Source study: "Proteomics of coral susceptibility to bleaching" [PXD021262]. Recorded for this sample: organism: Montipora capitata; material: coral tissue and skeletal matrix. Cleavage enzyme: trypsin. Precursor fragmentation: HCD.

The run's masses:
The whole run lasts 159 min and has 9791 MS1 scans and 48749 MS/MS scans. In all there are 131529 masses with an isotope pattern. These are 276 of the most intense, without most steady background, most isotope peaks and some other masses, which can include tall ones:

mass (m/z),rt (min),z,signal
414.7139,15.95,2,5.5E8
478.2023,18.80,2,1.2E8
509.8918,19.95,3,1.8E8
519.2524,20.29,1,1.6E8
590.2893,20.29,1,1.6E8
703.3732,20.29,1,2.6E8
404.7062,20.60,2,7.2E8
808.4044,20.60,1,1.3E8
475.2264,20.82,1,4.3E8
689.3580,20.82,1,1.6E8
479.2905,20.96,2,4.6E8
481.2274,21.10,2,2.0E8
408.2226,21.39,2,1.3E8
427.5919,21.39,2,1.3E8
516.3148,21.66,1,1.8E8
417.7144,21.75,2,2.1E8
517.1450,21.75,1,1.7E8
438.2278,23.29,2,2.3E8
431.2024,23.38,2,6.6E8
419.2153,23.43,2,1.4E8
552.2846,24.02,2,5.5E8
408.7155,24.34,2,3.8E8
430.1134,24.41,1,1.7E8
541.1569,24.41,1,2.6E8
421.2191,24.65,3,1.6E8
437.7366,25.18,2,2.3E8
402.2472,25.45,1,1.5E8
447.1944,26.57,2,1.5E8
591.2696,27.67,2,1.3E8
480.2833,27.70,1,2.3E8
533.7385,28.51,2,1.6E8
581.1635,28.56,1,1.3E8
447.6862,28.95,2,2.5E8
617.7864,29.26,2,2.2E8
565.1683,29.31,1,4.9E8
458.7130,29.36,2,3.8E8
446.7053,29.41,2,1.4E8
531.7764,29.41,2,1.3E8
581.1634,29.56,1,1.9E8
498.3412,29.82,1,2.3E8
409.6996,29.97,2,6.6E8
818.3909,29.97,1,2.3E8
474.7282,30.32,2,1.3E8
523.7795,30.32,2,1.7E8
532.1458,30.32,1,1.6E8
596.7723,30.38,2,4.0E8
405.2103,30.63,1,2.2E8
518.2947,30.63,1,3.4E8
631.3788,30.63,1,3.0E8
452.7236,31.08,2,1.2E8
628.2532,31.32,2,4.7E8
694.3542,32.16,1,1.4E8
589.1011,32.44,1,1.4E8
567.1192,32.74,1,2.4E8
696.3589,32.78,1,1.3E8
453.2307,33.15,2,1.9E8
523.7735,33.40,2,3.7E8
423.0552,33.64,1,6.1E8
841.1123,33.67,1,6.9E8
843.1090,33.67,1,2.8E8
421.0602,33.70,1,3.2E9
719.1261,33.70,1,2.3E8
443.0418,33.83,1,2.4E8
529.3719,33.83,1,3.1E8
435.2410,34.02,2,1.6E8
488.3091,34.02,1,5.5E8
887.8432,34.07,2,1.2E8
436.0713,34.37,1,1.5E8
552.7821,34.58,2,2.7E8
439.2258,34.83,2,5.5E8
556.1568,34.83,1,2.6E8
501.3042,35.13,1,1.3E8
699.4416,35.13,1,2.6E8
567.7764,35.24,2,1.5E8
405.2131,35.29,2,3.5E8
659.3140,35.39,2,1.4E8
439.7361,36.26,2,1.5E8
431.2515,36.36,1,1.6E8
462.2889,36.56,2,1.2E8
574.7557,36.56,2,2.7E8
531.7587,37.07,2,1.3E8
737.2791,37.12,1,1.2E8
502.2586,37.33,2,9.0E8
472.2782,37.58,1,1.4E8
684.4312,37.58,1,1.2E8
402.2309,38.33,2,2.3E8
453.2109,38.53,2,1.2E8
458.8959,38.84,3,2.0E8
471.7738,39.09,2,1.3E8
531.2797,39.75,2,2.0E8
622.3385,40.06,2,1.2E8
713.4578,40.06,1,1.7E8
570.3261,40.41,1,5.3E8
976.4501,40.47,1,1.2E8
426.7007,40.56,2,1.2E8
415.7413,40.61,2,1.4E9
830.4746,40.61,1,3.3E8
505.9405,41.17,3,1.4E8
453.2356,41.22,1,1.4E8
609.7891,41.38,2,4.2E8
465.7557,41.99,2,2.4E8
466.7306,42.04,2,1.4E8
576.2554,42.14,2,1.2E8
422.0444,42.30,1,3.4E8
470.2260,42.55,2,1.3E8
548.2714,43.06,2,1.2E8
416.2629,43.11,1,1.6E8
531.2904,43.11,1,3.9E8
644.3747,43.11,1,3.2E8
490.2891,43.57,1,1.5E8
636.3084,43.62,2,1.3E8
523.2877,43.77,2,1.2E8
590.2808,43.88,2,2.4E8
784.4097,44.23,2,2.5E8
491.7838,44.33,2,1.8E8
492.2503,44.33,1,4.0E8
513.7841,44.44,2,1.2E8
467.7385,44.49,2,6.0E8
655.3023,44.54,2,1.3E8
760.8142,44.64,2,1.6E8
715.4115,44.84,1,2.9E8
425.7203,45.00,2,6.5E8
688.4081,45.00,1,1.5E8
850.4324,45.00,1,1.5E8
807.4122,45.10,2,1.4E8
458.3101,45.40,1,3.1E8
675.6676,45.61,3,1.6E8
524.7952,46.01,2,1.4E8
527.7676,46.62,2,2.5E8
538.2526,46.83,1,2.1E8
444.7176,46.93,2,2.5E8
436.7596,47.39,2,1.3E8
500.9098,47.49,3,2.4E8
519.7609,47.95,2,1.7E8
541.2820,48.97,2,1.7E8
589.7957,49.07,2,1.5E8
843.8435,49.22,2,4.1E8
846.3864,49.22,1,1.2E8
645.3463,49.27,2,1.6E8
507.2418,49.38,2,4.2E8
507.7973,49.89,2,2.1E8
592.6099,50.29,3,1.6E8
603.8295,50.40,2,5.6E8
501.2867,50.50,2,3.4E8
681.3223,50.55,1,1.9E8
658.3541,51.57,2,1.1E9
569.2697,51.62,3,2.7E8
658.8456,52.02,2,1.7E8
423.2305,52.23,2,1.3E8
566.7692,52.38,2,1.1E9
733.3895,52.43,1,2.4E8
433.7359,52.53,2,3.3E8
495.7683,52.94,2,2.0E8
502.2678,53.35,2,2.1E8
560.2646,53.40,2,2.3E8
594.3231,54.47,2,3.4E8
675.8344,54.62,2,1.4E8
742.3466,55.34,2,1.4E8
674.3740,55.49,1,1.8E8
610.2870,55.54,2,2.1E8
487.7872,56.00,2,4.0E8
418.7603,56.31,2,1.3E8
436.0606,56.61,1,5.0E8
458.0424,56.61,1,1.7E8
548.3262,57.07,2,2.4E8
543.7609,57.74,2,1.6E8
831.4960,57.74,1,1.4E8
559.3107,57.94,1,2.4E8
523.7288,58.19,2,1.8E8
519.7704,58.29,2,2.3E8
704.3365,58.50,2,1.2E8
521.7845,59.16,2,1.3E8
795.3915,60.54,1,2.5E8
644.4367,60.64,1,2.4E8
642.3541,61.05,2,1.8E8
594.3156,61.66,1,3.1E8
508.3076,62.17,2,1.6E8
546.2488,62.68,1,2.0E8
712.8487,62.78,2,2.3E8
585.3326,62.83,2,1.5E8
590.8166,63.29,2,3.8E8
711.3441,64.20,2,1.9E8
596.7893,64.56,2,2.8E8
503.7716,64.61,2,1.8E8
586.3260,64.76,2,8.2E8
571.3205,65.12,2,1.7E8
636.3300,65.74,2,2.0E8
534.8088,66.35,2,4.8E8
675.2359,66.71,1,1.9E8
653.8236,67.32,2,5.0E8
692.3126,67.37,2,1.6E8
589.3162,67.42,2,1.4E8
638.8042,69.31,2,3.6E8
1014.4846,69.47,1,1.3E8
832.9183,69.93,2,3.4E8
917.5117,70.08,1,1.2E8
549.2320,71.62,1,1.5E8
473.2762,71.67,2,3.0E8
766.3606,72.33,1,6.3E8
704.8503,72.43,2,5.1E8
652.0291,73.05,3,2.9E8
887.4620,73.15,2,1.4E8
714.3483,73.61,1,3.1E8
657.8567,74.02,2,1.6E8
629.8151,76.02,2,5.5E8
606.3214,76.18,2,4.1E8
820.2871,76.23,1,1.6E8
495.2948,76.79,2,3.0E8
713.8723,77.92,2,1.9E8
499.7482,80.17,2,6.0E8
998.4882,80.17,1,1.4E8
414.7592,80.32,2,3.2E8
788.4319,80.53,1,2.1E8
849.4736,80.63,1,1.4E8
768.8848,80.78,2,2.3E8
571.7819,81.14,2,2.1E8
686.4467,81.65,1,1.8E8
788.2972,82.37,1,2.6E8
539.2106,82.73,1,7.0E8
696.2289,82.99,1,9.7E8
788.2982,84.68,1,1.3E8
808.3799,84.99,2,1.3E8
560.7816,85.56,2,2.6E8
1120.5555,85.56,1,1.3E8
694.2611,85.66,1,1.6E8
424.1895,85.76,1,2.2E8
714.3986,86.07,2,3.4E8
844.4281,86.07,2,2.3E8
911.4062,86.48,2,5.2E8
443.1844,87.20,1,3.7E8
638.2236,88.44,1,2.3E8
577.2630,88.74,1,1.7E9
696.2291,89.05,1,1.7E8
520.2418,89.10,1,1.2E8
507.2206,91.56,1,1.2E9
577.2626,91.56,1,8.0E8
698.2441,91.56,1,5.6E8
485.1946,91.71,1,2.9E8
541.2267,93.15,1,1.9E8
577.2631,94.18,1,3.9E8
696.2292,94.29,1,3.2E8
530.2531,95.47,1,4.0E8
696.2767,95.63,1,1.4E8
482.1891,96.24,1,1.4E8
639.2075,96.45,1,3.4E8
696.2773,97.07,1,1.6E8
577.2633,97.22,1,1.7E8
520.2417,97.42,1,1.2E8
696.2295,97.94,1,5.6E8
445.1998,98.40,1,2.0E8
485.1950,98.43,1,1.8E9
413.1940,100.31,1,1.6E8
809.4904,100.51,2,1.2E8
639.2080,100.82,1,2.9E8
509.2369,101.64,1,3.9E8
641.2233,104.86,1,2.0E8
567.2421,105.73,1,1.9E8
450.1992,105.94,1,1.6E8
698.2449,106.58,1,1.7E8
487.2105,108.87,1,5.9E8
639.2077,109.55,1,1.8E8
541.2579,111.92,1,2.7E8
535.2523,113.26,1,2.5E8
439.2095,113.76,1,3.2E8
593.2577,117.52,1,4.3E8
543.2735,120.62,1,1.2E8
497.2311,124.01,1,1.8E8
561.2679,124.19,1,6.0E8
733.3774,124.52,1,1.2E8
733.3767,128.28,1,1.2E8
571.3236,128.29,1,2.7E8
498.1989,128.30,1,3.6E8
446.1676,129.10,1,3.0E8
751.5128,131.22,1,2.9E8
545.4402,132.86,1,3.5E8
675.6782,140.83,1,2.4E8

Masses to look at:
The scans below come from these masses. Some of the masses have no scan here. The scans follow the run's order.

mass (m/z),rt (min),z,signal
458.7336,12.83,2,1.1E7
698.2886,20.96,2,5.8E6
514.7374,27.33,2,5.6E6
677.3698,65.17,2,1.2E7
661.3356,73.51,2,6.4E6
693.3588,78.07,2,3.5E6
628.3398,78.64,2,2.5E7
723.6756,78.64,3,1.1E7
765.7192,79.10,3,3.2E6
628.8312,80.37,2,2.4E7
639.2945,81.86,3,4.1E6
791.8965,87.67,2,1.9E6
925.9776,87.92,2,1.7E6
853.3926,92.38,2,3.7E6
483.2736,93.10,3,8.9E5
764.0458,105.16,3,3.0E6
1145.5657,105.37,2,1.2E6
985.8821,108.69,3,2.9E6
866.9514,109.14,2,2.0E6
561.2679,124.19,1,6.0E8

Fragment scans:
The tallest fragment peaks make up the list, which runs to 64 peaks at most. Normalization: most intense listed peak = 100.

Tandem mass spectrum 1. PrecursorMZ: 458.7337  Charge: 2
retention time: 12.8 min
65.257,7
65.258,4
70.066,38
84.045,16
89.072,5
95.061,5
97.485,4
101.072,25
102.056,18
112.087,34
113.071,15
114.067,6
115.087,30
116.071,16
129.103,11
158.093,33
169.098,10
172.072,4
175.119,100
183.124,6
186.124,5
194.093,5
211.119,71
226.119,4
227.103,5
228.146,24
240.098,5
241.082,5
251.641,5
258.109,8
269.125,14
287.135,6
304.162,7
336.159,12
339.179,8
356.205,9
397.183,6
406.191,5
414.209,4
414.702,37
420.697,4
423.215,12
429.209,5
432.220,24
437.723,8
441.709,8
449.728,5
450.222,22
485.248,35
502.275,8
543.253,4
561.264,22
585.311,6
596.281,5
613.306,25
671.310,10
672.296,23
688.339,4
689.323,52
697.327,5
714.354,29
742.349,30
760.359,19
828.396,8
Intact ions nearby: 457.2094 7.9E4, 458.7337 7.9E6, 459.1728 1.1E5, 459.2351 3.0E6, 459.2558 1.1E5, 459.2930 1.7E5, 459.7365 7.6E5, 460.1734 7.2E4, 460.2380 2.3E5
Candidates:
  ARQEQER 0.90
  ARQQEER 0.10
Matched peaks for the first candidate: y1 at 175.119; y2 at 304.162; y3 at 432.220; y4 at 561.264; y5 at 689.323; y6(2+) at 423.215; b2 at 228.146; b3 at 356.205; b4 at 485.248; b5 at 613.306; b6 at 742.349; y1-NH3 at 158.093; y2-NH3 at 287.135; y3-H2O at 414.209; y4-H2O at 543.253; y5-H2O at 671.310; y5-NH3 at 672.296; y5-H2O(2+) at 336.159; y6-NH3 at 828.396; y6-NH3(2+) at 414.702; b2-NH3 at 211.119; b3-NH3 at 339.179; b5-NH3 at 596.281; a5 at 585.311; a6 at 714.354; p-H2O(2+) at 449.728; p-NH3(2+) at 450.222; internal QE-H2O at 240.098; internal QE at 258.109; E-H2O immonium at 84.045; Q immonium at 101.072; E immonium at 102.056; R-NH3 immonium at 112.087

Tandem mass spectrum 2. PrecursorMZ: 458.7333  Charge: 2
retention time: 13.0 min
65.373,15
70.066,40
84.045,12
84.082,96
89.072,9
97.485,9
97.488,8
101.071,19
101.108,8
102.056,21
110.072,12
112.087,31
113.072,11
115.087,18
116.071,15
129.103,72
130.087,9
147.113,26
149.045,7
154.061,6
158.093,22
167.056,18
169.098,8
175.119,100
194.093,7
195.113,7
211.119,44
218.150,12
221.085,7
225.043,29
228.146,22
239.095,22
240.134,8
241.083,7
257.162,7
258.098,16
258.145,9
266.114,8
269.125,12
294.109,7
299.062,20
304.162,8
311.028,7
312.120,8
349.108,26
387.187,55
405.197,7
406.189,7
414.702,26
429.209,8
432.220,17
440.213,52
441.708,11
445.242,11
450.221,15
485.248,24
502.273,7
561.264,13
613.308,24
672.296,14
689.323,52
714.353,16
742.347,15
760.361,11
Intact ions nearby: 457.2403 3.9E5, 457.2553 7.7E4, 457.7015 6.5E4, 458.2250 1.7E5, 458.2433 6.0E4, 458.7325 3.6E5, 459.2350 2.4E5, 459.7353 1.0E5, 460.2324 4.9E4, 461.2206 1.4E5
Same precursor as scan 1 and at about the same time. Recurring here: that scan's b4, b5, b6, y1, y2, y3, y4 and y5.
Candidates:
  ARQEQER 0.75
  ARQQEER 0.25
Matched peaks for the first candidate: y1 at 175.119; y2 at 304.162; y3 at 432.220; y4 at 561.264; y5 at 689.323; b2 at 228.146; b4 at 485.248; b5 at 613.308; b6 at 742.347; y1-NH3 at 158.093; y5-NH3 at 672.296; y6-NH3(2+) at 414.702; b2-NH3 at 211.119; a6 at 714.353; p-NH3(2+) at 450.221; E-H2O immonium at 84.045; Q immonium at 101.071; E immonium at 102.056; R-NH3 immonium at 112.087

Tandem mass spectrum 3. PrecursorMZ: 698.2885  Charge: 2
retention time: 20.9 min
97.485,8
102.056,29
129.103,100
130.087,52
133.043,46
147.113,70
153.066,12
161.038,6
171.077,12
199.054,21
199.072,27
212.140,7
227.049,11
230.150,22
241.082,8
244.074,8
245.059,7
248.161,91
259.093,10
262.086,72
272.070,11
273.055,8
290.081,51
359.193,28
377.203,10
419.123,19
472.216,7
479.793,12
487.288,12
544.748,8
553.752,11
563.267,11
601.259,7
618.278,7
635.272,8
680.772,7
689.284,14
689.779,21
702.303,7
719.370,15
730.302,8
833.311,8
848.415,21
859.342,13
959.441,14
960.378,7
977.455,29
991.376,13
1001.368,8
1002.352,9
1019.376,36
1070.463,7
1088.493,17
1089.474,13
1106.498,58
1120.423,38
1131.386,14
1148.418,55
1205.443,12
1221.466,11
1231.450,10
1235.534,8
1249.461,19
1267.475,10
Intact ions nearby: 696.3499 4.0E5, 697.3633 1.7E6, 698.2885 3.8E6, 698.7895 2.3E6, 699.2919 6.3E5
Candidates: no peptide assigned

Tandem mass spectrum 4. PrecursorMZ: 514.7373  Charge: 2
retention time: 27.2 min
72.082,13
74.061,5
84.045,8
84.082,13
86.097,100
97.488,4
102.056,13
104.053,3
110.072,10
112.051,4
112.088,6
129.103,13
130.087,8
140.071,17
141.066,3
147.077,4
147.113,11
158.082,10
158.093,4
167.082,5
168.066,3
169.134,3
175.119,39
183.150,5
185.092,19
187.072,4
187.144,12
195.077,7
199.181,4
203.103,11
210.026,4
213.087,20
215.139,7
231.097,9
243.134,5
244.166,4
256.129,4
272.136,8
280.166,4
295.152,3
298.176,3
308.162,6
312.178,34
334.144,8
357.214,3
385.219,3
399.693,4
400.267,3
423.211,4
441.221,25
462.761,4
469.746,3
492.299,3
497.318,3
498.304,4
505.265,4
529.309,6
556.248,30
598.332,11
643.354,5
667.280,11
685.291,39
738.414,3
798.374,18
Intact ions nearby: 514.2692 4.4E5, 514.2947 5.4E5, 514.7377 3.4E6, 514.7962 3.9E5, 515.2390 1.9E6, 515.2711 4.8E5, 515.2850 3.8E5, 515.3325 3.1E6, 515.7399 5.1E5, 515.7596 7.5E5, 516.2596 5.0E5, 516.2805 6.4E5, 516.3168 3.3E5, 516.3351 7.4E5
Candidates:
  ETIEDEHR 0.99
Matched peaks: y1 at 175.119; y2 at 312.178; y3 at 441.221; y4 at 556.248; y5 at 685.291; y6 at 798.374; y6(2+) at 399.693; b2 at 231.097; y1-NH3 at 158.093; y2-NH3 at 295.152; y3-H2O at 423.211; y5-H2O at 667.280; y5-H2O(2+) at 334.144; b2-H2O at 213.087; a1 at 102.056; a2 at 203.103; internal TI-CO at 187.144; internal TI at 215.139; internal IE at 243.134; T immonium at 74.061; E-H2O immonium at 84.045; L/I immonium at 86.097; H immonium at 110.072; R-NH3 immonium at 112.088

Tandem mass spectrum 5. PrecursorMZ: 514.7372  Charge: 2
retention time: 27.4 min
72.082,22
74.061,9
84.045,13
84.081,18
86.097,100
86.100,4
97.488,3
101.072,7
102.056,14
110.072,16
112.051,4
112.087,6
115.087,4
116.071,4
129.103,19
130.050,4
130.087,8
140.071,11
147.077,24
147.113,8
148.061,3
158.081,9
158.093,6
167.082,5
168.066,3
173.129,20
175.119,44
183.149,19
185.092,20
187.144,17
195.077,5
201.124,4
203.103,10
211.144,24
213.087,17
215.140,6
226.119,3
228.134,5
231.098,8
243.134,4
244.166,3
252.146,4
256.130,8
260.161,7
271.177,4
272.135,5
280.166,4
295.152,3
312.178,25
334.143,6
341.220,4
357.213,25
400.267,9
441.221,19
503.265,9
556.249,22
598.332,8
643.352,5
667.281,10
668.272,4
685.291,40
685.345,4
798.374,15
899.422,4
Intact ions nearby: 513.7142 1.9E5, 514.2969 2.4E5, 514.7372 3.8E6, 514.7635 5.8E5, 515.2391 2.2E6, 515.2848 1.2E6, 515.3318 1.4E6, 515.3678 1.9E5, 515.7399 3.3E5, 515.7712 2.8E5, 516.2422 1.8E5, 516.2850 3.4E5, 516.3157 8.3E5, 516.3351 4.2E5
The same precursor as scan 4 and at about the same time. Shared peaks include scan 4's b2, y1, y2, y3, y4, y5 and y6.
Candidates:
  ETIEDEHR 0.99
Matched peaks: y1 at 175.119; y2 at 312.178; y3 at 441.221; y4 at 556.249; y5 at 685.291; y6 at 798.374; y7 at 899.422; b2 at 231.098; y1-NH3 at 158.093; y2-NH3 at 295.152; y5-H2O at 667.281; y5-H2O(2+) at 334.143; b2-H2O at 213.087; a1 at 102.056; a2 at 203.103; internal TI-CO at 187.144; internal TI at 215.140; internal IE at 243.134; T immonium at 74.061; E-H2O immonium at 84.045; L/I immonium at 86.097; H immonium at 110.072; R-NH3 immonium at 112.087

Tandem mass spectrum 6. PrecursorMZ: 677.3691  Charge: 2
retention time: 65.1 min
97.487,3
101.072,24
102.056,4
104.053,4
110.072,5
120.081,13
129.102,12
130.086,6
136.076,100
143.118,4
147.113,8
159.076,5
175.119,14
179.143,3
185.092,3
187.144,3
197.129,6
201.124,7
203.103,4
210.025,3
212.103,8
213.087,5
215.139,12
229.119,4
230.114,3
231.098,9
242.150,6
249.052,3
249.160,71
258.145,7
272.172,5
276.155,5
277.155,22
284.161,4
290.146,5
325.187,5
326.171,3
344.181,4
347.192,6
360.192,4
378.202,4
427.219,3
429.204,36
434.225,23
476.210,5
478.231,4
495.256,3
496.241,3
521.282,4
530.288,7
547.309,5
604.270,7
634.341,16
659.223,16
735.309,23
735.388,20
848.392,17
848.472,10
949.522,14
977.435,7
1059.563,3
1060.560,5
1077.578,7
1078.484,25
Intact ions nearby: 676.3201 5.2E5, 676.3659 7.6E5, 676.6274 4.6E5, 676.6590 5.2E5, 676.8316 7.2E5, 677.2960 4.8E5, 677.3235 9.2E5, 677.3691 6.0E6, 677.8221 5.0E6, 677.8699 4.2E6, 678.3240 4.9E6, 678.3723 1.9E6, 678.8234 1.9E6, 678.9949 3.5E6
Candidates:
  YLQTLTSISAEK 0.99
Matched peaks: y1 at 147.113; y2 at 276.155; y3 at 347.192; y4 at 434.225; y5 at 547.309; y6 at 634.341; y7 at 735.388; y8 at 848.472; y9 at 949.522; y10 at 1077.578; b2 at 277.155; y1-H2O at 129.102; y1-NH3 at 130.086; y2-H2O at 258.145; y10-H2O at 1059.563; b10-H2O at 1060.560; a2 at 249.160; internal SA at 159.076; internal TL-CO at 187.144; internal TL-H2O at 197.129; internal SI at 201.124; internal QT-H2O at 212.103; internal TL at 215.139; internal QT at 230.114; internal LQ at 242.150; Q immonium at 101.072; E immonium at 102.056; Y immonium at 136.076

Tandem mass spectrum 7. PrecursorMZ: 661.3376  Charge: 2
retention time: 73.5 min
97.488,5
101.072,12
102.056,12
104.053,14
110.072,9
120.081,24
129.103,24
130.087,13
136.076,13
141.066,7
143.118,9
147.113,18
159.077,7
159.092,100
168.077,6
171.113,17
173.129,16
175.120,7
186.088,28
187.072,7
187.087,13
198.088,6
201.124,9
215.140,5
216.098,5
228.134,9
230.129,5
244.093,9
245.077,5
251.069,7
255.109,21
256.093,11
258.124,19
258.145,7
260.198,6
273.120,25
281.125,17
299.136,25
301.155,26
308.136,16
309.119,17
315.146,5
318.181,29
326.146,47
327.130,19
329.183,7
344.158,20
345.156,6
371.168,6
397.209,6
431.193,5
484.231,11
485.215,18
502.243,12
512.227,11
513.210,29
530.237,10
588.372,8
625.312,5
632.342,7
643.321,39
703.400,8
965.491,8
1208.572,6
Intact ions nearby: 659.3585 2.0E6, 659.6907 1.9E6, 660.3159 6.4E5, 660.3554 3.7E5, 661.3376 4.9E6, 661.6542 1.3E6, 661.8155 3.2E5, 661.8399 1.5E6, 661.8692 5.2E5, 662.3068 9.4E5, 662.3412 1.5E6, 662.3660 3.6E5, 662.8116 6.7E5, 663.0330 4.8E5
Candidates:
  LGGEDFDNTLLK 0.90
Matched peaks: y1 at 147.113; y2 at 260.198; y5 at 588.372; y6 at 703.400; y8 at 965.491; y11 at 1208.572; b2 at 171.113; b3 at 228.134; y1-H2O at 129.103; y1-NH3 at 130.087; a2 at 143.118; E immonium at 102.056; F immonium at 120.081

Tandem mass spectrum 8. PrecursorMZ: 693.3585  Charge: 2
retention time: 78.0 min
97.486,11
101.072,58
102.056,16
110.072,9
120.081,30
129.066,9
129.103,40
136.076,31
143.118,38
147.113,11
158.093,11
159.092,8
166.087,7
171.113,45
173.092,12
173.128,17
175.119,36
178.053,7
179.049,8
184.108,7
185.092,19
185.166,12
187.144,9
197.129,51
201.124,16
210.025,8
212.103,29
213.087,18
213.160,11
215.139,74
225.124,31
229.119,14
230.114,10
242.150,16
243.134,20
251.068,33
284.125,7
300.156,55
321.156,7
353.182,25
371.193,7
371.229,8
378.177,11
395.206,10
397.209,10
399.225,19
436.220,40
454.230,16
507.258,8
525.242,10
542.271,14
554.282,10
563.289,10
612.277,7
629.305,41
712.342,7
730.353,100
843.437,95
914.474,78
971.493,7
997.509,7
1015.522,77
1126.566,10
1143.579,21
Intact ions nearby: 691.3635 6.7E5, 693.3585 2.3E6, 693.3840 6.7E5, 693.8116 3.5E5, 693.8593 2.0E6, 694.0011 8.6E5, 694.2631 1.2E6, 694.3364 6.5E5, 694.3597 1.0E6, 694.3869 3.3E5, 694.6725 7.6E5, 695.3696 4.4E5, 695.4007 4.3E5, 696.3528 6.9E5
Candidates:
  ELQTALTSFGYR 0.99
Matched peaks: y1 at 175.119; y3 at 395.206; y4 at 542.271; y5 at 629.305; y6 at 730.353; y7 at 843.437; y8 at 914.474; y9 at 1015.522; y10 at 1143.579; b2 at 243.134; b3 at 371.193; y1-NH3 at 158.093; y2-NH3 at 321.156; y3-NH3 at 378.177; y4-NH3 at 525.242; y5-NH3 at 612.277; y6-H2O at 712.342; y9-H2O at 997.509; y10-H2O(2+) at 563.289; b2-H2O at 225.124; b3-H2O at 353.182; b4-H2O at 454.230; a1 at 102.056; a2 at 215.139; internal TA at 173.092; internal QT-H2O at 212.103; internal QT at 230.114; internal LQ at 242.150; Q immonium at 101.072; F immonium at 120.081; Y immonium at 136.076

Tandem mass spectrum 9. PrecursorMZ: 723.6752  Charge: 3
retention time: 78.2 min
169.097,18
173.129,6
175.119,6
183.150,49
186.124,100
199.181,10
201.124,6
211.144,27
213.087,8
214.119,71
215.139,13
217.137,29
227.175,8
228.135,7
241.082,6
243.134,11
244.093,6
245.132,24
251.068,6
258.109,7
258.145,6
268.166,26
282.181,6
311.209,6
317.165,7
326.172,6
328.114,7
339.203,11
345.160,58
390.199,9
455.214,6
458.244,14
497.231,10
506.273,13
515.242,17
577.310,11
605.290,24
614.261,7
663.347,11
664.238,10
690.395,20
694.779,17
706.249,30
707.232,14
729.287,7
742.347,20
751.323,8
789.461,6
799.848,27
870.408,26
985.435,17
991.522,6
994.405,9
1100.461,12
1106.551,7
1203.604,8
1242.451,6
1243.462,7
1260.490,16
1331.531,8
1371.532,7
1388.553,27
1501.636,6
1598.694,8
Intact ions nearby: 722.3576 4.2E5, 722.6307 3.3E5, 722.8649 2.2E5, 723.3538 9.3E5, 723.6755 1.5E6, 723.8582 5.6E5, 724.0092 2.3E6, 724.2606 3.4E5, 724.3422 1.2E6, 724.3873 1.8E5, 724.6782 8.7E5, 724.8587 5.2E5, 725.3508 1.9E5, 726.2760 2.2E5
Candidates:
  NVMLLPLGAC(+57.02)DDGAHSQNEK 0.99
Matched peaks: y3 at 390.199; y5 at 605.290; y6 at 742.347; y8 at 870.408; y9 at 985.435; y10 at 1100.461; y11 at 1260.490; y12 at 1331.531; y13 at 1388.553; y13(2+) at 694.779; y14 at 1501.636; y14(2+) at 751.323; y15 at 1598.694; y15(2+) at 799.848; b2 at 214.119; b3 at 345.160; b4 at 458.244; y2-H2O at 258.145; y11-NH3 at 1243.462; y13-NH3 at 1371.532; a2 at 186.124; a3 at 317.165; internal LP-CO at 183.150; internal LL-CO at 199.181; internal LP at 211.144; internal ML-CO at 217.137; internal LL at 227.175; internal NE at 244.093; internal ML at 245.132; internal PLG at 268.166; internal PLGA at 339.203; internal PLGAC(+57.02)D at 614.261

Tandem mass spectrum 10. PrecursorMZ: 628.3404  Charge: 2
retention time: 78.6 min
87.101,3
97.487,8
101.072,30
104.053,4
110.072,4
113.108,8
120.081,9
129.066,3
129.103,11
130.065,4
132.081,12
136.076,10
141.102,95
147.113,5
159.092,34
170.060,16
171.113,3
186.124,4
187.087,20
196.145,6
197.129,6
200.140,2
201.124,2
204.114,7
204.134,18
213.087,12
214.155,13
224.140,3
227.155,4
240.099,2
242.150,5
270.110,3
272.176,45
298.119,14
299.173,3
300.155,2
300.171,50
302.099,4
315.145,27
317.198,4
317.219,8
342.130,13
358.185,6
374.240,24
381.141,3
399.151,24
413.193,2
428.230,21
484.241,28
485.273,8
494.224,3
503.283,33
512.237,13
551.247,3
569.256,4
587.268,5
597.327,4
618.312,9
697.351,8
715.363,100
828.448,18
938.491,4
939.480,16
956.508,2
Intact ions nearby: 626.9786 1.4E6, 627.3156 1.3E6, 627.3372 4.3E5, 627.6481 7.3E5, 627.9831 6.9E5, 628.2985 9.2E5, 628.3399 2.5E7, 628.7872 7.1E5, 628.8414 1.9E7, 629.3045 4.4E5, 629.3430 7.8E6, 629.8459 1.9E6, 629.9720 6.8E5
Candidates:
  IWQIPDEGLGK 0.99
Matched peaks: y1 at 147.113; y2 at 204.134; y3 at 317.219; y4 at 374.240; y5 at 503.283; y6 at 618.312; y7 at 715.363; y7(2+) at 358.185; y8 at 828.448; y9 at 956.508; b2 at 300.171; b3 at 428.230; y1-H2O at 129.103; y2-H2O at 186.124; y5-H2O at 485.273; y7-H2O at 697.351; y9-H2O at 938.491; y9-NH3 at 939.480; a2 at 272.176; internal GL at 171.113; internal PD at 213.087; internal QI-CO at 214.155; internal QI at 242.150; internal EGL at 300.155; internal DEG at 302.099; internal WQ at 315.145; internal PDE at 342.130; internal PDEG at 399.151; internal PDEGL at 512.237; internal PDEGLG at 569.256; Q immonium at 101.072; W immonium at 159.092

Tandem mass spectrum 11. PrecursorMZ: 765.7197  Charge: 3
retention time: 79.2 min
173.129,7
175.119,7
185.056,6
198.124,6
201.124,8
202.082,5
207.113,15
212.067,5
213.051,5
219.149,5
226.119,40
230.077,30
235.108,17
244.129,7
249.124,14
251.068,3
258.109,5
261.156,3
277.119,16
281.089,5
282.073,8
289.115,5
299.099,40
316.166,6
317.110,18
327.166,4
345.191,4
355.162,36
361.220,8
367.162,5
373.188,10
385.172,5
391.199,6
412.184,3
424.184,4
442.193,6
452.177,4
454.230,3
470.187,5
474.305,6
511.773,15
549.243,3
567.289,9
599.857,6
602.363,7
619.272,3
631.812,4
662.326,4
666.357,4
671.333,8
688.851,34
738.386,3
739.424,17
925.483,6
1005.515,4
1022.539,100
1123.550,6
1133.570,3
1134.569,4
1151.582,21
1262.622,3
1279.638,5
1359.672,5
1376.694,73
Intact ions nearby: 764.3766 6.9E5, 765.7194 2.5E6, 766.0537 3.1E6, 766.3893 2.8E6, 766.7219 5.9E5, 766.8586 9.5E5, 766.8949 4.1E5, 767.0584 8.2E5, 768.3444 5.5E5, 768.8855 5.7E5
Candidates:
  DNSLGVSFVPQEPGEHQISVR 0.99
Matched peaks: y1 at 175.119; y3 at 361.220; y4 at 474.305; y5 at 602.363; y6 at 739.424; y8 at 925.483; y9 at 1022.539; y9(2+) at 511.773; y10 at 1151.582; y11 at 1279.638; y12 at 1376.694; y12(2+) at 688.851; y13(2+) at 738.386; b2 at 230.077; b3 at 317.110; y9-NH3 at 1005.515; y10-H2O at 1133.570; y10-H2O(2+) at 567.289; y11-NH3 at 1262.622; y11-NH3(2+) at 631.812; y12-NH3 at 1359.672; b2-H2O at 212.067; b2-NH3 at 213.051; b3-H2O at 299.099; b4-H2O at 412.184; b5-NH3 at 470.187; a2 at 202.082; a3 at 289.115; internal SL-CO at 173.129; internal PQ-CO at 198.124; internal SL at 201.124; internal SF-CO at 207.113; internal PQ at 226.119; internal SF at 235.108; internal GVS at 244.129; internal QE at 258.109; internal PQE at 355.162; internal GVSF at 391.199; internal VPQE at 454.230; internal PGEHQ at 549.243; internal PGEHQI at 662.326; y10-H2O iso1 at 1134.569

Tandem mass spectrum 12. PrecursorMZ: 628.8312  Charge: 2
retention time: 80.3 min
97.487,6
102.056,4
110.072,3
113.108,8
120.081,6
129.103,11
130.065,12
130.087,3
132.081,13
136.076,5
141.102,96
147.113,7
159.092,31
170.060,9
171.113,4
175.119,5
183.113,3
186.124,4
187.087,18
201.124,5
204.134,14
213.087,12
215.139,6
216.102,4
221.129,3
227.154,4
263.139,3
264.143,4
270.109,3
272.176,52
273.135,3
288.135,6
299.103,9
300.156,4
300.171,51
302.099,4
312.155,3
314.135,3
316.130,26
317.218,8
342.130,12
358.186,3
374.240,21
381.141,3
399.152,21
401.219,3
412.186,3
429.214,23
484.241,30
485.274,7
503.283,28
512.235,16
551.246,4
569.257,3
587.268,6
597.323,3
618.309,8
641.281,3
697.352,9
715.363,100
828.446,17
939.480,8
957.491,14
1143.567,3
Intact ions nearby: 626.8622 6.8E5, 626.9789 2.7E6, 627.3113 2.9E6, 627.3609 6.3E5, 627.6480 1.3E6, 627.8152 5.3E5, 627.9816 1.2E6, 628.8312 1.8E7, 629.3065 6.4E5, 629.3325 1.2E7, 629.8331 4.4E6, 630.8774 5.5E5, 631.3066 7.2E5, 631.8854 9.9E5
Compared with scan 10, the neutral mass is about 0.98 Da heavier. Shared peaks include that scan's y2, y3, y4, y5, y6, y7, y7(2+) and y8. Moved by the same mass: scan 10's b3 to 429.214, y9 to 957.491.
Candidates:
  IWQ(+0.98)IPDEGLGK 0.99
Matched peaks: y1 at 147.113; y2 at 204.134; y3 at 317.218; y4 at 374.240; y5 at 503.283; y6 at 618.309; y7 at 715.363; y7(2+) at 358.186; y8 at 828.446; y9 at 957.491; y10 at 1143.567; b2 at 300.171; b3 at 429.214; y1-H2O at 129.103; y1-NH3 at 130.087; y2-H2O at 186.124; y5-H2O at 485.274; y7-H2O at 697.352; y9-H2O at 939.480; b3-NH3 at 412.186; a2 at 272.176; a3 at 401.219; internal GL at 171.113; internal PD at 213.087; internal WQ(+0.98)-CO at 288.135; internal EGL at 300.156; internal DEG at 302.099; internal WQ(+0.98) at 316.130; internal PDE at 342.130; internal PDEG at 399.152; internal PDEGL at 512.235; internal PDEGLG at 569.257; E immonium at 102.056; W immonium at 159.092

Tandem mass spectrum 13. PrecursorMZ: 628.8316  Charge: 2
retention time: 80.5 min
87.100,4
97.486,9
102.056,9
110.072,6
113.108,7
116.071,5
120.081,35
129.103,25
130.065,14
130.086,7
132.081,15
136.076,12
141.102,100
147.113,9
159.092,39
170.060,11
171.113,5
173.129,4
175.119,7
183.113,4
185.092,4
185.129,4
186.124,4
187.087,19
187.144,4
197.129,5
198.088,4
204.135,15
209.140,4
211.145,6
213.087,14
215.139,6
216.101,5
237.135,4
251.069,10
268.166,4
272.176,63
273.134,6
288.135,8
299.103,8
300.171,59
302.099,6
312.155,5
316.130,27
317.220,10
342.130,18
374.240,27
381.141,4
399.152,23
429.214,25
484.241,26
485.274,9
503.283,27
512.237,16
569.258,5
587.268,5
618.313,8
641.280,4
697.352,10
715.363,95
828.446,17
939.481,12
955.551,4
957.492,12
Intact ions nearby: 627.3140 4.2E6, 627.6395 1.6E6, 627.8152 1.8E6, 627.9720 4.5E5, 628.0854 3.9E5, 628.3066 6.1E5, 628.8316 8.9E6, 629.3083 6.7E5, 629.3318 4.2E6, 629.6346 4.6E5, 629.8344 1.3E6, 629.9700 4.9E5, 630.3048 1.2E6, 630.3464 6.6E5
Same precursor as scan 12 and at about the same time. Recurring here: scan 12's y2, y3, y4, y5, y6, y7, y8 and y9.
Candidates:
  IWQ(+0.98)IPDEGLGK 0.99
Matched peaks: y1 at 147.113; y2 at 204.135; y3 at 317.220; y4 at 374.240; y5 at 503.283; y6 at 618.313; y7 at 715.363; y8 at 828.446; y9 at 957.492; b2 at 300.171; b3 at 429.214; y1-H2O at 129.103; y1-NH3 at 130.086; y2-H2O at 186.124; y5-H2O at 485.274; y7-H2O at 697.352; y9-H2O at 939.481; a2 at 272.176; internal GL at 171.113; internal PD-CO at 185.092; internal IP at 211.145; internal PD at 213.087; internal WQ(+0.98)-CO at 288.135; internal DEG at 302.099; internal WQ(+0.98) at 316.130; internal PDE at 342.130; internal PDEG at 399.152; internal PDEGL at 512.237; internal PDEGLG at 569.258; E immonium at 102.056; W immonium at 159.092

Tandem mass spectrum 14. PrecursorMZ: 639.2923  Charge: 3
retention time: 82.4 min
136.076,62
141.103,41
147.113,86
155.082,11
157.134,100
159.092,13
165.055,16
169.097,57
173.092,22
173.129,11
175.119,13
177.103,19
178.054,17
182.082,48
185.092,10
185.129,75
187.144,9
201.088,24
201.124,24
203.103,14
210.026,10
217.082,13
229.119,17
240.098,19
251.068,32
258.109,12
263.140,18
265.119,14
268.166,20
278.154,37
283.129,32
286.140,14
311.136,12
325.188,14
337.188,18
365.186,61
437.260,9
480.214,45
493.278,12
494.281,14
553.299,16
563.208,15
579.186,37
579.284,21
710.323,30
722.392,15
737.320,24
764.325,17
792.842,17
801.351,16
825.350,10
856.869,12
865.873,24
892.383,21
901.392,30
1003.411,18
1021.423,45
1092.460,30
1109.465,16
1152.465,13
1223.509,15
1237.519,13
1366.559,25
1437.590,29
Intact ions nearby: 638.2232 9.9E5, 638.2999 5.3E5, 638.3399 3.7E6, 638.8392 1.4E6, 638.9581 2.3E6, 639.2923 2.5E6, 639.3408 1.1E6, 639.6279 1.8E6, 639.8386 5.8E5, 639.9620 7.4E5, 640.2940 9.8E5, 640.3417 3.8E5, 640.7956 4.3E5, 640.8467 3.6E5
Candidates:
  LAEQAERYDEMVDSMK picked at isotope +1 0.85
Matched peaks: y1 at 147.113; y2 at 278.154; y3 at 365.186; y4 at 480.214; y5 at 579.284; y6 at 710.323; y12(2+) at 737.320; y13(2+) at 801.351; y14(2+) at 865.873; y15(2+) at 901.392; b2 at 185.129; y13-NH3(2+) at 792.842; y14-H2O(2+) at 856.869; y15-H2O(2+) at 892.383; a2 at 157.134; internal AE-CO at 173.092; internal AE at 201.088; internal EQ-H2O at 240.098; internal EQ at 258.109; Y immonium at 136.076

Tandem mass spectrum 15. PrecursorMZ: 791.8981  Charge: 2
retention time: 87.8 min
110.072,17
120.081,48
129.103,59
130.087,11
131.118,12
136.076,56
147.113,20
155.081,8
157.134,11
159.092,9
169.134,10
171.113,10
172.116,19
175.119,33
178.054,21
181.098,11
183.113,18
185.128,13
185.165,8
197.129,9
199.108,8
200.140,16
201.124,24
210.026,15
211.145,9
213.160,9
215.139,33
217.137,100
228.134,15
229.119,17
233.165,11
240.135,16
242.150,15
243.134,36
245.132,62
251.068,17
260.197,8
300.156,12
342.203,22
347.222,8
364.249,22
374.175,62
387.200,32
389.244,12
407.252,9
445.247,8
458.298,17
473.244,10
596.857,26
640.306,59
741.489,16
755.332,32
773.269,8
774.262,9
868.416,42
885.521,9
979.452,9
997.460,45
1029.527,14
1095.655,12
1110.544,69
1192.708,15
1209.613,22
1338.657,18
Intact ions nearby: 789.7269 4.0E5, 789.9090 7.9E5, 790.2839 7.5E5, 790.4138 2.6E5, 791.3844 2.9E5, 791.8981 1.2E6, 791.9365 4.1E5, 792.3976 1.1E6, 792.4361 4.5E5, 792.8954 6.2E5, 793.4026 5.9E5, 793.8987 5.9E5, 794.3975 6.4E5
Candidates:
  MLEVLELDTNSYR 0.99
Matched peaks: y1 at 175.119; y5 at 640.306; y6 at 755.332; y7 at 868.416; y8 at 997.460; y9 at 1110.544; y10 at 1209.613; y11 at 1338.657; b2 at 245.132; b3 at 374.175; b4 at 473.244; y8-H2O at 979.452; a2 at 217.137; a4 at 445.247; internal VL-CO at 185.165; internal EV-CO at 201.124; internal VL at 213.160; internal LE-CO at 215.139; internal EV at 229.119; internal LE at 243.134; internal LEV at 342.203; Y immonium at 136.076

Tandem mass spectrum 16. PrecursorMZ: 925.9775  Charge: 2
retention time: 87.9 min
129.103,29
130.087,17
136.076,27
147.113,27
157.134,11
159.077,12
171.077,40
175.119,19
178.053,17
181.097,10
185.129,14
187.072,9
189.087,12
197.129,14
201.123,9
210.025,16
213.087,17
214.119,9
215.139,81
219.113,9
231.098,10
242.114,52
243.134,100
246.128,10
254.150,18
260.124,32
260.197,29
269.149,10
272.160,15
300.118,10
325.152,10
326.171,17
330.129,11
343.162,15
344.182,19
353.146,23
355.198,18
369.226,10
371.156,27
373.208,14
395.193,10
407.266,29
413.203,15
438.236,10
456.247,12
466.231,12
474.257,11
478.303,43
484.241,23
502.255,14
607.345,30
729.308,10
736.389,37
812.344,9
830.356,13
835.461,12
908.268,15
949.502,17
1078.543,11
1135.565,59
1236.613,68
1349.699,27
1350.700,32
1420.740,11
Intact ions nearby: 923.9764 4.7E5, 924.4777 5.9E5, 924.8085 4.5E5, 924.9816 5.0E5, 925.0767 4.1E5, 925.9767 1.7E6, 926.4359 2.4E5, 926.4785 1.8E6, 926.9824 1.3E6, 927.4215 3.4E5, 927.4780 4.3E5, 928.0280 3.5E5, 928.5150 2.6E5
Candidates:
  LETSALTGENVEEAFLK 0.99
Matched peaks: y1 at 147.113; y2 at 260.197; y3 at 407.266; y4 at 478.303; y5 at 607.345; y6 at 736.389; y7 at 835.461; y8 at 949.502; y9 at 1078.543; y10 at 1135.565; y11 at 1236.613; y12 at 1349.699; y13 at 1420.740; b2 at 243.134; b3 at 344.182; b5 at 502.255; y1-H2O at 129.103; y1-NH3 at 130.087; b3-H2O at 326.171; b4-H2O at 413.203; b5-H2O at 484.241; a2 at 215.139; a5 at 474.257; internal AL-CO at 157.134; internal SA at 159.077; internal TS-H2O at 171.077; internal AL at 185.129; internal GE at 187.072; internal TS at 189.087; internal ET-H2O at 213.087; internal NV at 214.119; internal AF at 219.113; internal ET at 231.098; internal TSA-H2O at 242.114; internal SAL-H2O at 254.150; internal TSA at 260.124; internal SAL at 272.160; internal ENV-H2O at 325.152; internal EEA at 330.129; internal ENV at 343.162; internal TSAL at 373.208; y12 iso1 at 1350.700

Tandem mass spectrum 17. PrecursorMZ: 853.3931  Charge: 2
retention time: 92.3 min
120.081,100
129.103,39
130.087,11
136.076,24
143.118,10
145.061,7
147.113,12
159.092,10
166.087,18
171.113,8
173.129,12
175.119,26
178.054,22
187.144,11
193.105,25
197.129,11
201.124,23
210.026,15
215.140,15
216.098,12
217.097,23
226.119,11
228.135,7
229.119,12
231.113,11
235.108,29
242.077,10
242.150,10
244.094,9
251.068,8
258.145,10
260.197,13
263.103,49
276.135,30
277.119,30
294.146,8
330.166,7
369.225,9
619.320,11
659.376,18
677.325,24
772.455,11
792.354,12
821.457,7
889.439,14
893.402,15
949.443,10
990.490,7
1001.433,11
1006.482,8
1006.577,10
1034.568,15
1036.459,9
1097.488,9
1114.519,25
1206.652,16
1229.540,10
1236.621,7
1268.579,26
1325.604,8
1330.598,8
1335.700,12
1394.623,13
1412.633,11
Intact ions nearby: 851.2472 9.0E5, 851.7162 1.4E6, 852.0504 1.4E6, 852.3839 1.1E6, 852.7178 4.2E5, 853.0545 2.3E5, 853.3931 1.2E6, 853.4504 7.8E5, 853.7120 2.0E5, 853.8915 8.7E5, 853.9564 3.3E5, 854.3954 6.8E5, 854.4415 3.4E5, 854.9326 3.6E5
Candidates:
  FDLTDIREYDGSQF 0.99
Matched peaks: y1 at 166.087; y2 at 294.146; y8 at 1001.433; y9 at 1114.519; y10 at 1229.540; y11 at 1330.598; b2 at 263.103; b8 at 990.490; b10 at 1268.579; b11 at 1325.604; b12 at 1412.633; y2-H2O at 276.135; y2-NH3 at 277.119; y9-NH3 at 1097.488; b12-H2O at 1394.623; a2 at 235.108; internal DLT at 330.166; F immonium at 120.081; Y immonium at 136.076

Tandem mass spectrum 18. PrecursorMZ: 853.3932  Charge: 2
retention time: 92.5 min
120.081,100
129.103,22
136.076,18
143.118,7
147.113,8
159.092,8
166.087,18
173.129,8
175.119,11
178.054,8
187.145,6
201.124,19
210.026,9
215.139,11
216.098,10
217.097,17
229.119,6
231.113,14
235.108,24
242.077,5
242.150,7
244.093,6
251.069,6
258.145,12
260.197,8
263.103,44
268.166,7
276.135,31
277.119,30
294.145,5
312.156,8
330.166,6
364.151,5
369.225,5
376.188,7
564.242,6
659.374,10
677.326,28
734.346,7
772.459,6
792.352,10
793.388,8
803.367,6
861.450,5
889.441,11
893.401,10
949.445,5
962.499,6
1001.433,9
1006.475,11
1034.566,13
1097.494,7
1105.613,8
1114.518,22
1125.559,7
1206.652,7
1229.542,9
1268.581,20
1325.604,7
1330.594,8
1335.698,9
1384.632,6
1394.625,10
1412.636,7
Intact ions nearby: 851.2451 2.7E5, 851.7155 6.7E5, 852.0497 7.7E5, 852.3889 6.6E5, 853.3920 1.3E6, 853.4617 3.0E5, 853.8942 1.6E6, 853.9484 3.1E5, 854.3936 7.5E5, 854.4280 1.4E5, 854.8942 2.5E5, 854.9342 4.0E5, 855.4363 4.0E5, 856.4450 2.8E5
The same precursor as scan 17 and at about the same time. Shared peaks include scan 17's b11, b12, y1, y2, y8, y9, y10 and y11.
Candidates:
  FDLTDIREYDGSQF 0.99
Matched peaks: y1 at 166.087; y2 at 294.145; y8 at 1001.433; y9 at 1114.518; y10 at 1229.542; y11 at 1330.594; b2 at 263.103; b3 at 376.188; b7 at 861.450; b10 at 1268.581; b11 at 1325.604; b12 at 1412.636; y2-H2O at 276.135; y2-NH3 at 277.119; y3-NH3 at 364.151; y9-NH3 at 1097.494; b12-H2O at 1394.625; a2 at 235.108; a12 at 1384.632; internal LT-CO at 187.145; internal DL-CO at 201.124; internal LT at 215.139; internal SQ at 216.098; internal DL at 229.119; internal DLT-H2O at 312.156; internal DLT at 330.166; internal REYD at 564.242; F immonium at 120.081; Y immonium at 136.076

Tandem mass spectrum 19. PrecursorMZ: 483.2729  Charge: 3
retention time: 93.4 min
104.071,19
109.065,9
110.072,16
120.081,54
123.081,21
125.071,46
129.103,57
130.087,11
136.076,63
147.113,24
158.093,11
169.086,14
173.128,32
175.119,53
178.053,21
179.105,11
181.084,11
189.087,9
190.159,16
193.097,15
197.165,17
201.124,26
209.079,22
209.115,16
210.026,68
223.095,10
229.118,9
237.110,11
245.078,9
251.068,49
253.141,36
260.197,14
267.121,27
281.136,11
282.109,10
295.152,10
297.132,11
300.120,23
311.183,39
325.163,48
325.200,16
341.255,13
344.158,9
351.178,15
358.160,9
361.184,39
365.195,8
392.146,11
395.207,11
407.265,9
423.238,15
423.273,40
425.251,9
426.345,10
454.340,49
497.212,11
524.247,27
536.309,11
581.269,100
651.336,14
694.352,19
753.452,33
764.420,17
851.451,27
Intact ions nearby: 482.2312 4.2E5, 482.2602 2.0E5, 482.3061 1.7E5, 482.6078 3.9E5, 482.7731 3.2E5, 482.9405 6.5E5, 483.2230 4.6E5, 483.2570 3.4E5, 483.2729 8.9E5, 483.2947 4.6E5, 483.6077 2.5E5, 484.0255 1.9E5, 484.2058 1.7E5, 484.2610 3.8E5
Candidates:
  KLVIPSDLGYGER picked at isotope +1 0.98
Matched peaks: y1 at 175.119; y3 at 361.184; y4 at 524.247; y5 at 581.269; y6 at 694.352; b3 at 341.255; b4 at 454.340; b7 at 753.452; y1-NH3 at 158.093; y3-NH3 at 344.158; y12-NH3(2+) at 651.336; a4 at 426.345; internal PSD-H2O at 282.109; internal PSD at 300.120; Y immonium at 136.076

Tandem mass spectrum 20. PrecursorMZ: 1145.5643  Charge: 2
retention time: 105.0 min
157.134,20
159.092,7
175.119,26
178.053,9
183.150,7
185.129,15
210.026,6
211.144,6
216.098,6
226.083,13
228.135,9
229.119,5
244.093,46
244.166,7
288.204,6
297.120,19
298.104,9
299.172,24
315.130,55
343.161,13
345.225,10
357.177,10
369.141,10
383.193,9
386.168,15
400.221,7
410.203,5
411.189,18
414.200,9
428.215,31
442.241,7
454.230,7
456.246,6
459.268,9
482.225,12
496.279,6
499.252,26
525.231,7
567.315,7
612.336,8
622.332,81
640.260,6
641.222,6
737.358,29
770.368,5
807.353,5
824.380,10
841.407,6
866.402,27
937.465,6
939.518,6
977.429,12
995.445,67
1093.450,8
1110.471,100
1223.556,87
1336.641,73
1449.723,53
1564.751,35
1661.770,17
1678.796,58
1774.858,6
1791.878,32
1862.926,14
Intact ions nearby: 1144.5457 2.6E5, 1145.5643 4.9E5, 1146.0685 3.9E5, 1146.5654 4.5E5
Candidates:
  AINEALNDLLIDEEDYNGLR 0.99
Matched peaks: y1 at 175.119; y2 at 288.204; y3 at 345.225; y4 at 459.268; y5 at 622.332; y6 at 737.358; y7 at 866.402; y8 at 995.445; y9 at 1110.471; y10 at 1223.556; y11 at 1336.641; y12 at 1449.723; y13 at 1564.751; y14 at 1678.796; y15 at 1791.878; y16 at 1862.926; b2 at 185.129; b3 at 299.172; b4 at 428.215; b5 at 499.252; b6 at 612.336; b8 at 841.407; y4-NH3 at 442.241; y8-H2O at 977.429; y9-NH3 at 1093.450; y14-NH3 at 1661.770; y15-NH3 at 1774.858; b4-H2O at 410.203; b4-NH3 at 411.189; b5-NH3 at 482.225; b8-NH3 at 824.380; b9-NH3 at 937.465; a2 at 157.134; a4 at 400.221; internal NE-CO at 216.098; internal NE-H2O at 226.083; internal IN at 228.135; internal DL at 229.119; internal NE at 244.093; internal NEA-H2O at 297.120; internal NEA at 315.130; internal LND at 343.161; internal INE at 357.177; internal ALND at 414.200; internal LNDL at 456.246

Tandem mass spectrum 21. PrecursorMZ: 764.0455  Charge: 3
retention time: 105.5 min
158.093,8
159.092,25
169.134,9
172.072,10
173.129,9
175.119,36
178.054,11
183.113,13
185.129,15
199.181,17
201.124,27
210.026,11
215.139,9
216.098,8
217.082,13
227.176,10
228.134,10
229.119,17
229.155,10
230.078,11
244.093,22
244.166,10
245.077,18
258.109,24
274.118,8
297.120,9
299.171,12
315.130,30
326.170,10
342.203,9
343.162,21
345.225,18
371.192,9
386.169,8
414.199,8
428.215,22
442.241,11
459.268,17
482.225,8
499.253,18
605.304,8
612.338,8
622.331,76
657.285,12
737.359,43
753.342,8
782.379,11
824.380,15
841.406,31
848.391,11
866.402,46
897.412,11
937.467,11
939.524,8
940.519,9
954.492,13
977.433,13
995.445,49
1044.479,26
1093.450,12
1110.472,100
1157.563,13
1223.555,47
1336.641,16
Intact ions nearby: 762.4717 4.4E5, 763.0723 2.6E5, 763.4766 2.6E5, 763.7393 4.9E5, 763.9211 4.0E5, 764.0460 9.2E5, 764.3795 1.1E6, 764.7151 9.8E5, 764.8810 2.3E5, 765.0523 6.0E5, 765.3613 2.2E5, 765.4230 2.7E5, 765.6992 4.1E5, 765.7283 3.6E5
The same neutral mass as scan 20, in a different charge state. Shared peaks include that scan's y4, y5, y6, y7, y8, y9, y10 and y11.
Candidates:
  AINEALNDLLIDEEDYNGLR 0.99
Matched peaks: y1 at 175.119; y3 at 345.225; y4 at 459.268; y5 at 622.331; y6 at 737.359; y7 at 866.402; y8 at 995.445; y9 at 1110.472; y10 at 1223.555; y11 at 1336.641; b2 at 185.129; b3 at 299.171; b4 at 428.215; b5 at 499.253; b6 at 612.338; b8 at 841.406; b9 at 954.492; y1-NH3 at 158.093; y4-NH3 at 442.241; y5-NH3 at 605.304; y7-H2O at 848.391; y8-H2O at 977.433; y9-NH3 at 1093.450; b5-NH3 at 482.225; b8-NH3 at 824.380; b9-NH3 at 937.467; internal NG at 172.072; internal LL-CO at 199.181; internal DL-CO at 201.124; internal NE-CO at 216.098; internal DE-CO at 217.082; internal LL at 227.176; internal IN at 228.134; internal DL at 229.119; internal ND at 230.078; internal NE at 244.093; internal DE at 245.077; internal NEA-H2O at 297.120; internal NEA at 315.130; internal DLL at 342.203; internal LND at 343.162; internal ALND at 414.199

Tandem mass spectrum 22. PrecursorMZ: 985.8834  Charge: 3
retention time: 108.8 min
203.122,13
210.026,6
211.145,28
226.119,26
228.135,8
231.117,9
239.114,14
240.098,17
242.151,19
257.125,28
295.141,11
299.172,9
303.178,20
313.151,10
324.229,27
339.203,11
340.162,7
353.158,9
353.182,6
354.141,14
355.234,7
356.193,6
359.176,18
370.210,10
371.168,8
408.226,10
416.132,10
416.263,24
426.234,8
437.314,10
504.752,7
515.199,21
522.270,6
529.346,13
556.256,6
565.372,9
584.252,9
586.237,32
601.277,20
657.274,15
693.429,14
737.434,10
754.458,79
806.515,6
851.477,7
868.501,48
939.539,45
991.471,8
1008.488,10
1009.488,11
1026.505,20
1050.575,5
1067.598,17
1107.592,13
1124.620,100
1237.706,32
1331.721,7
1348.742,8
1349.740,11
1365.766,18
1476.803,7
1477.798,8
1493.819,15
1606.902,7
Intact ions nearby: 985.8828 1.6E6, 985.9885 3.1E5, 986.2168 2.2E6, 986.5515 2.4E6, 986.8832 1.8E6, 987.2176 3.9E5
Candidates:
  MVQQNPQSLPLLLQQLGQANPQLLQR 0.99
Matched peaks: y2 at 303.178; y3 at 416.263; y4 at 529.346; y6 at 754.458; y7 at 868.501; y8 at 939.539; y9 at 1067.598; y10 at 1124.620; y11 at 1237.706; y12 at 1365.766; y13 at 1493.819; y14 at 1606.902; b2 at 231.117; b3 at 359.176; b5 at 601.277; b9 at 1026.505; y6-NH3 at 737.434; y7-NH3 at 851.477; y9-NH3 at 1050.575; y10-NH3 at 1107.592; y12-NH3 at 1348.742; y13-NH3 at 1476.803; b5-NH3 at 584.252; b9-H2O at 1008.488; b9-NH3 at 1009.488; b12-H2O at 1331.721; a2 at 203.122; internal LP at 211.145; internal PQ at 226.119; internal VQ at 228.135; internal LQ at 242.151; internal QQ at 257.125; internal PQS-H2O at 295.141; internal QLG at 299.172; internal PQS at 313.151; internal LPL at 324.229; internal PQL at 339.203; internal QNP at 340.162; internal LLQ at 355.234; internal VQQ at 356.193; internal LQQ at 370.210; internal QQN at 371.168; internal PQSL at 426.234; internal LPLL at 437.314; internal PLLLQ at 565.372; internal PLLLQQ at 693.429; y12-NH3 iso1 at 1349.740; y13-NH3 iso1 at 1477.798

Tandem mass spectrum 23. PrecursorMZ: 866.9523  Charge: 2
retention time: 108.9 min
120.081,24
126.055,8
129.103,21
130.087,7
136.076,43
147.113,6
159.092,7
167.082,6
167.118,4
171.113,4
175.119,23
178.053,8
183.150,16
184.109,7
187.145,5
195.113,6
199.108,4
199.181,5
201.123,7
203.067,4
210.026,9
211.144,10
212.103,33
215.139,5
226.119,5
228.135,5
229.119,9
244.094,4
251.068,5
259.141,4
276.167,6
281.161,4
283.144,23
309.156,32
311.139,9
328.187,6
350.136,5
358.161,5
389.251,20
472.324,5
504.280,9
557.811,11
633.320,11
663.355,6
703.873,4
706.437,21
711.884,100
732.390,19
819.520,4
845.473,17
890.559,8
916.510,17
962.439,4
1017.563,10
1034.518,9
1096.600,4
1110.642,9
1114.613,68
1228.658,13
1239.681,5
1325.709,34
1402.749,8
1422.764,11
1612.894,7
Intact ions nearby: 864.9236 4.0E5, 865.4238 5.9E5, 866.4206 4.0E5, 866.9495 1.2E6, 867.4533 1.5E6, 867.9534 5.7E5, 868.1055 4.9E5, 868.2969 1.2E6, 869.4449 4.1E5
Candidates:
  FYPPNPTALVEDITR 0.99
Matched peaks: y1 at 175.119; y2 at 276.167; y3 at 389.251; y4 at 504.280; y5 at 633.320; y6 at 732.390; y7 at 845.473; y8 at 916.510; y9 at 1017.563; y10 at 1114.613; y10(2+) at 557.811; y11 at 1228.658; y12 at 1325.709; y12(2+) at 663.355; y13 at 1422.764; y13(2+) at 711.884; b2 at 311.139; y2-NH3 at 259.141; y10-H2O at 1096.600; a2 at 283.144; internal PP-CO at 167.118; internal PT-CO at 171.113; internal PN-CO at 184.109; internal IT-CO at 187.145; internal PP at 195.113; internal PT at 199.108; internal VE-CO at 201.123; internal PN at 212.103; internal IT at 215.139; internal VE at 229.119; internal PPN at 309.156; internal EDI at 358.161; F immonium at 120.081; Y immonium at 136.076

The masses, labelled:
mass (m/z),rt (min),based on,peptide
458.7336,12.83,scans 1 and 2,ARQEQER
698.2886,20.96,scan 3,no label
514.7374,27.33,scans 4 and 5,ETIEDEHR
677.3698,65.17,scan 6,YLQTLTSISAEK
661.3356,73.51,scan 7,LGGEDFDNTLLK
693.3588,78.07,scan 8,ELQTALTSFGYR
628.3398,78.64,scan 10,IWQIPDEGLGK
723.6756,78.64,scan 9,NVMLLPLGAC(+57.02)DDGAHSQNEK
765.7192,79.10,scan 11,DNSLGVSFVPQEPGEHQISVR
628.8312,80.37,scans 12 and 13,IWQ(+0.98)IPDEGLGK
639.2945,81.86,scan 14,LAEQAERYDEMVDSMK picked at isotope +1
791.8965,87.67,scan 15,MLEVLELDTNSYR
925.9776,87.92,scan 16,LETSALTGENVEEAFLK
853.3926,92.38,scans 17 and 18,FDLTDIREYDGSQF
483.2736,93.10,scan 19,KLVIPSDLGYGER picked at isotope +1
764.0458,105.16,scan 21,AINEALNDLLIDEEDYNGLR
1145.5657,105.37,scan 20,AINEALNDLLIDEEDYNGLR
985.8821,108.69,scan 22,MVQQNPQSLPLLLQQLGQANPQLLQR
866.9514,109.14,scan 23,FYPPNPTALVEDITR
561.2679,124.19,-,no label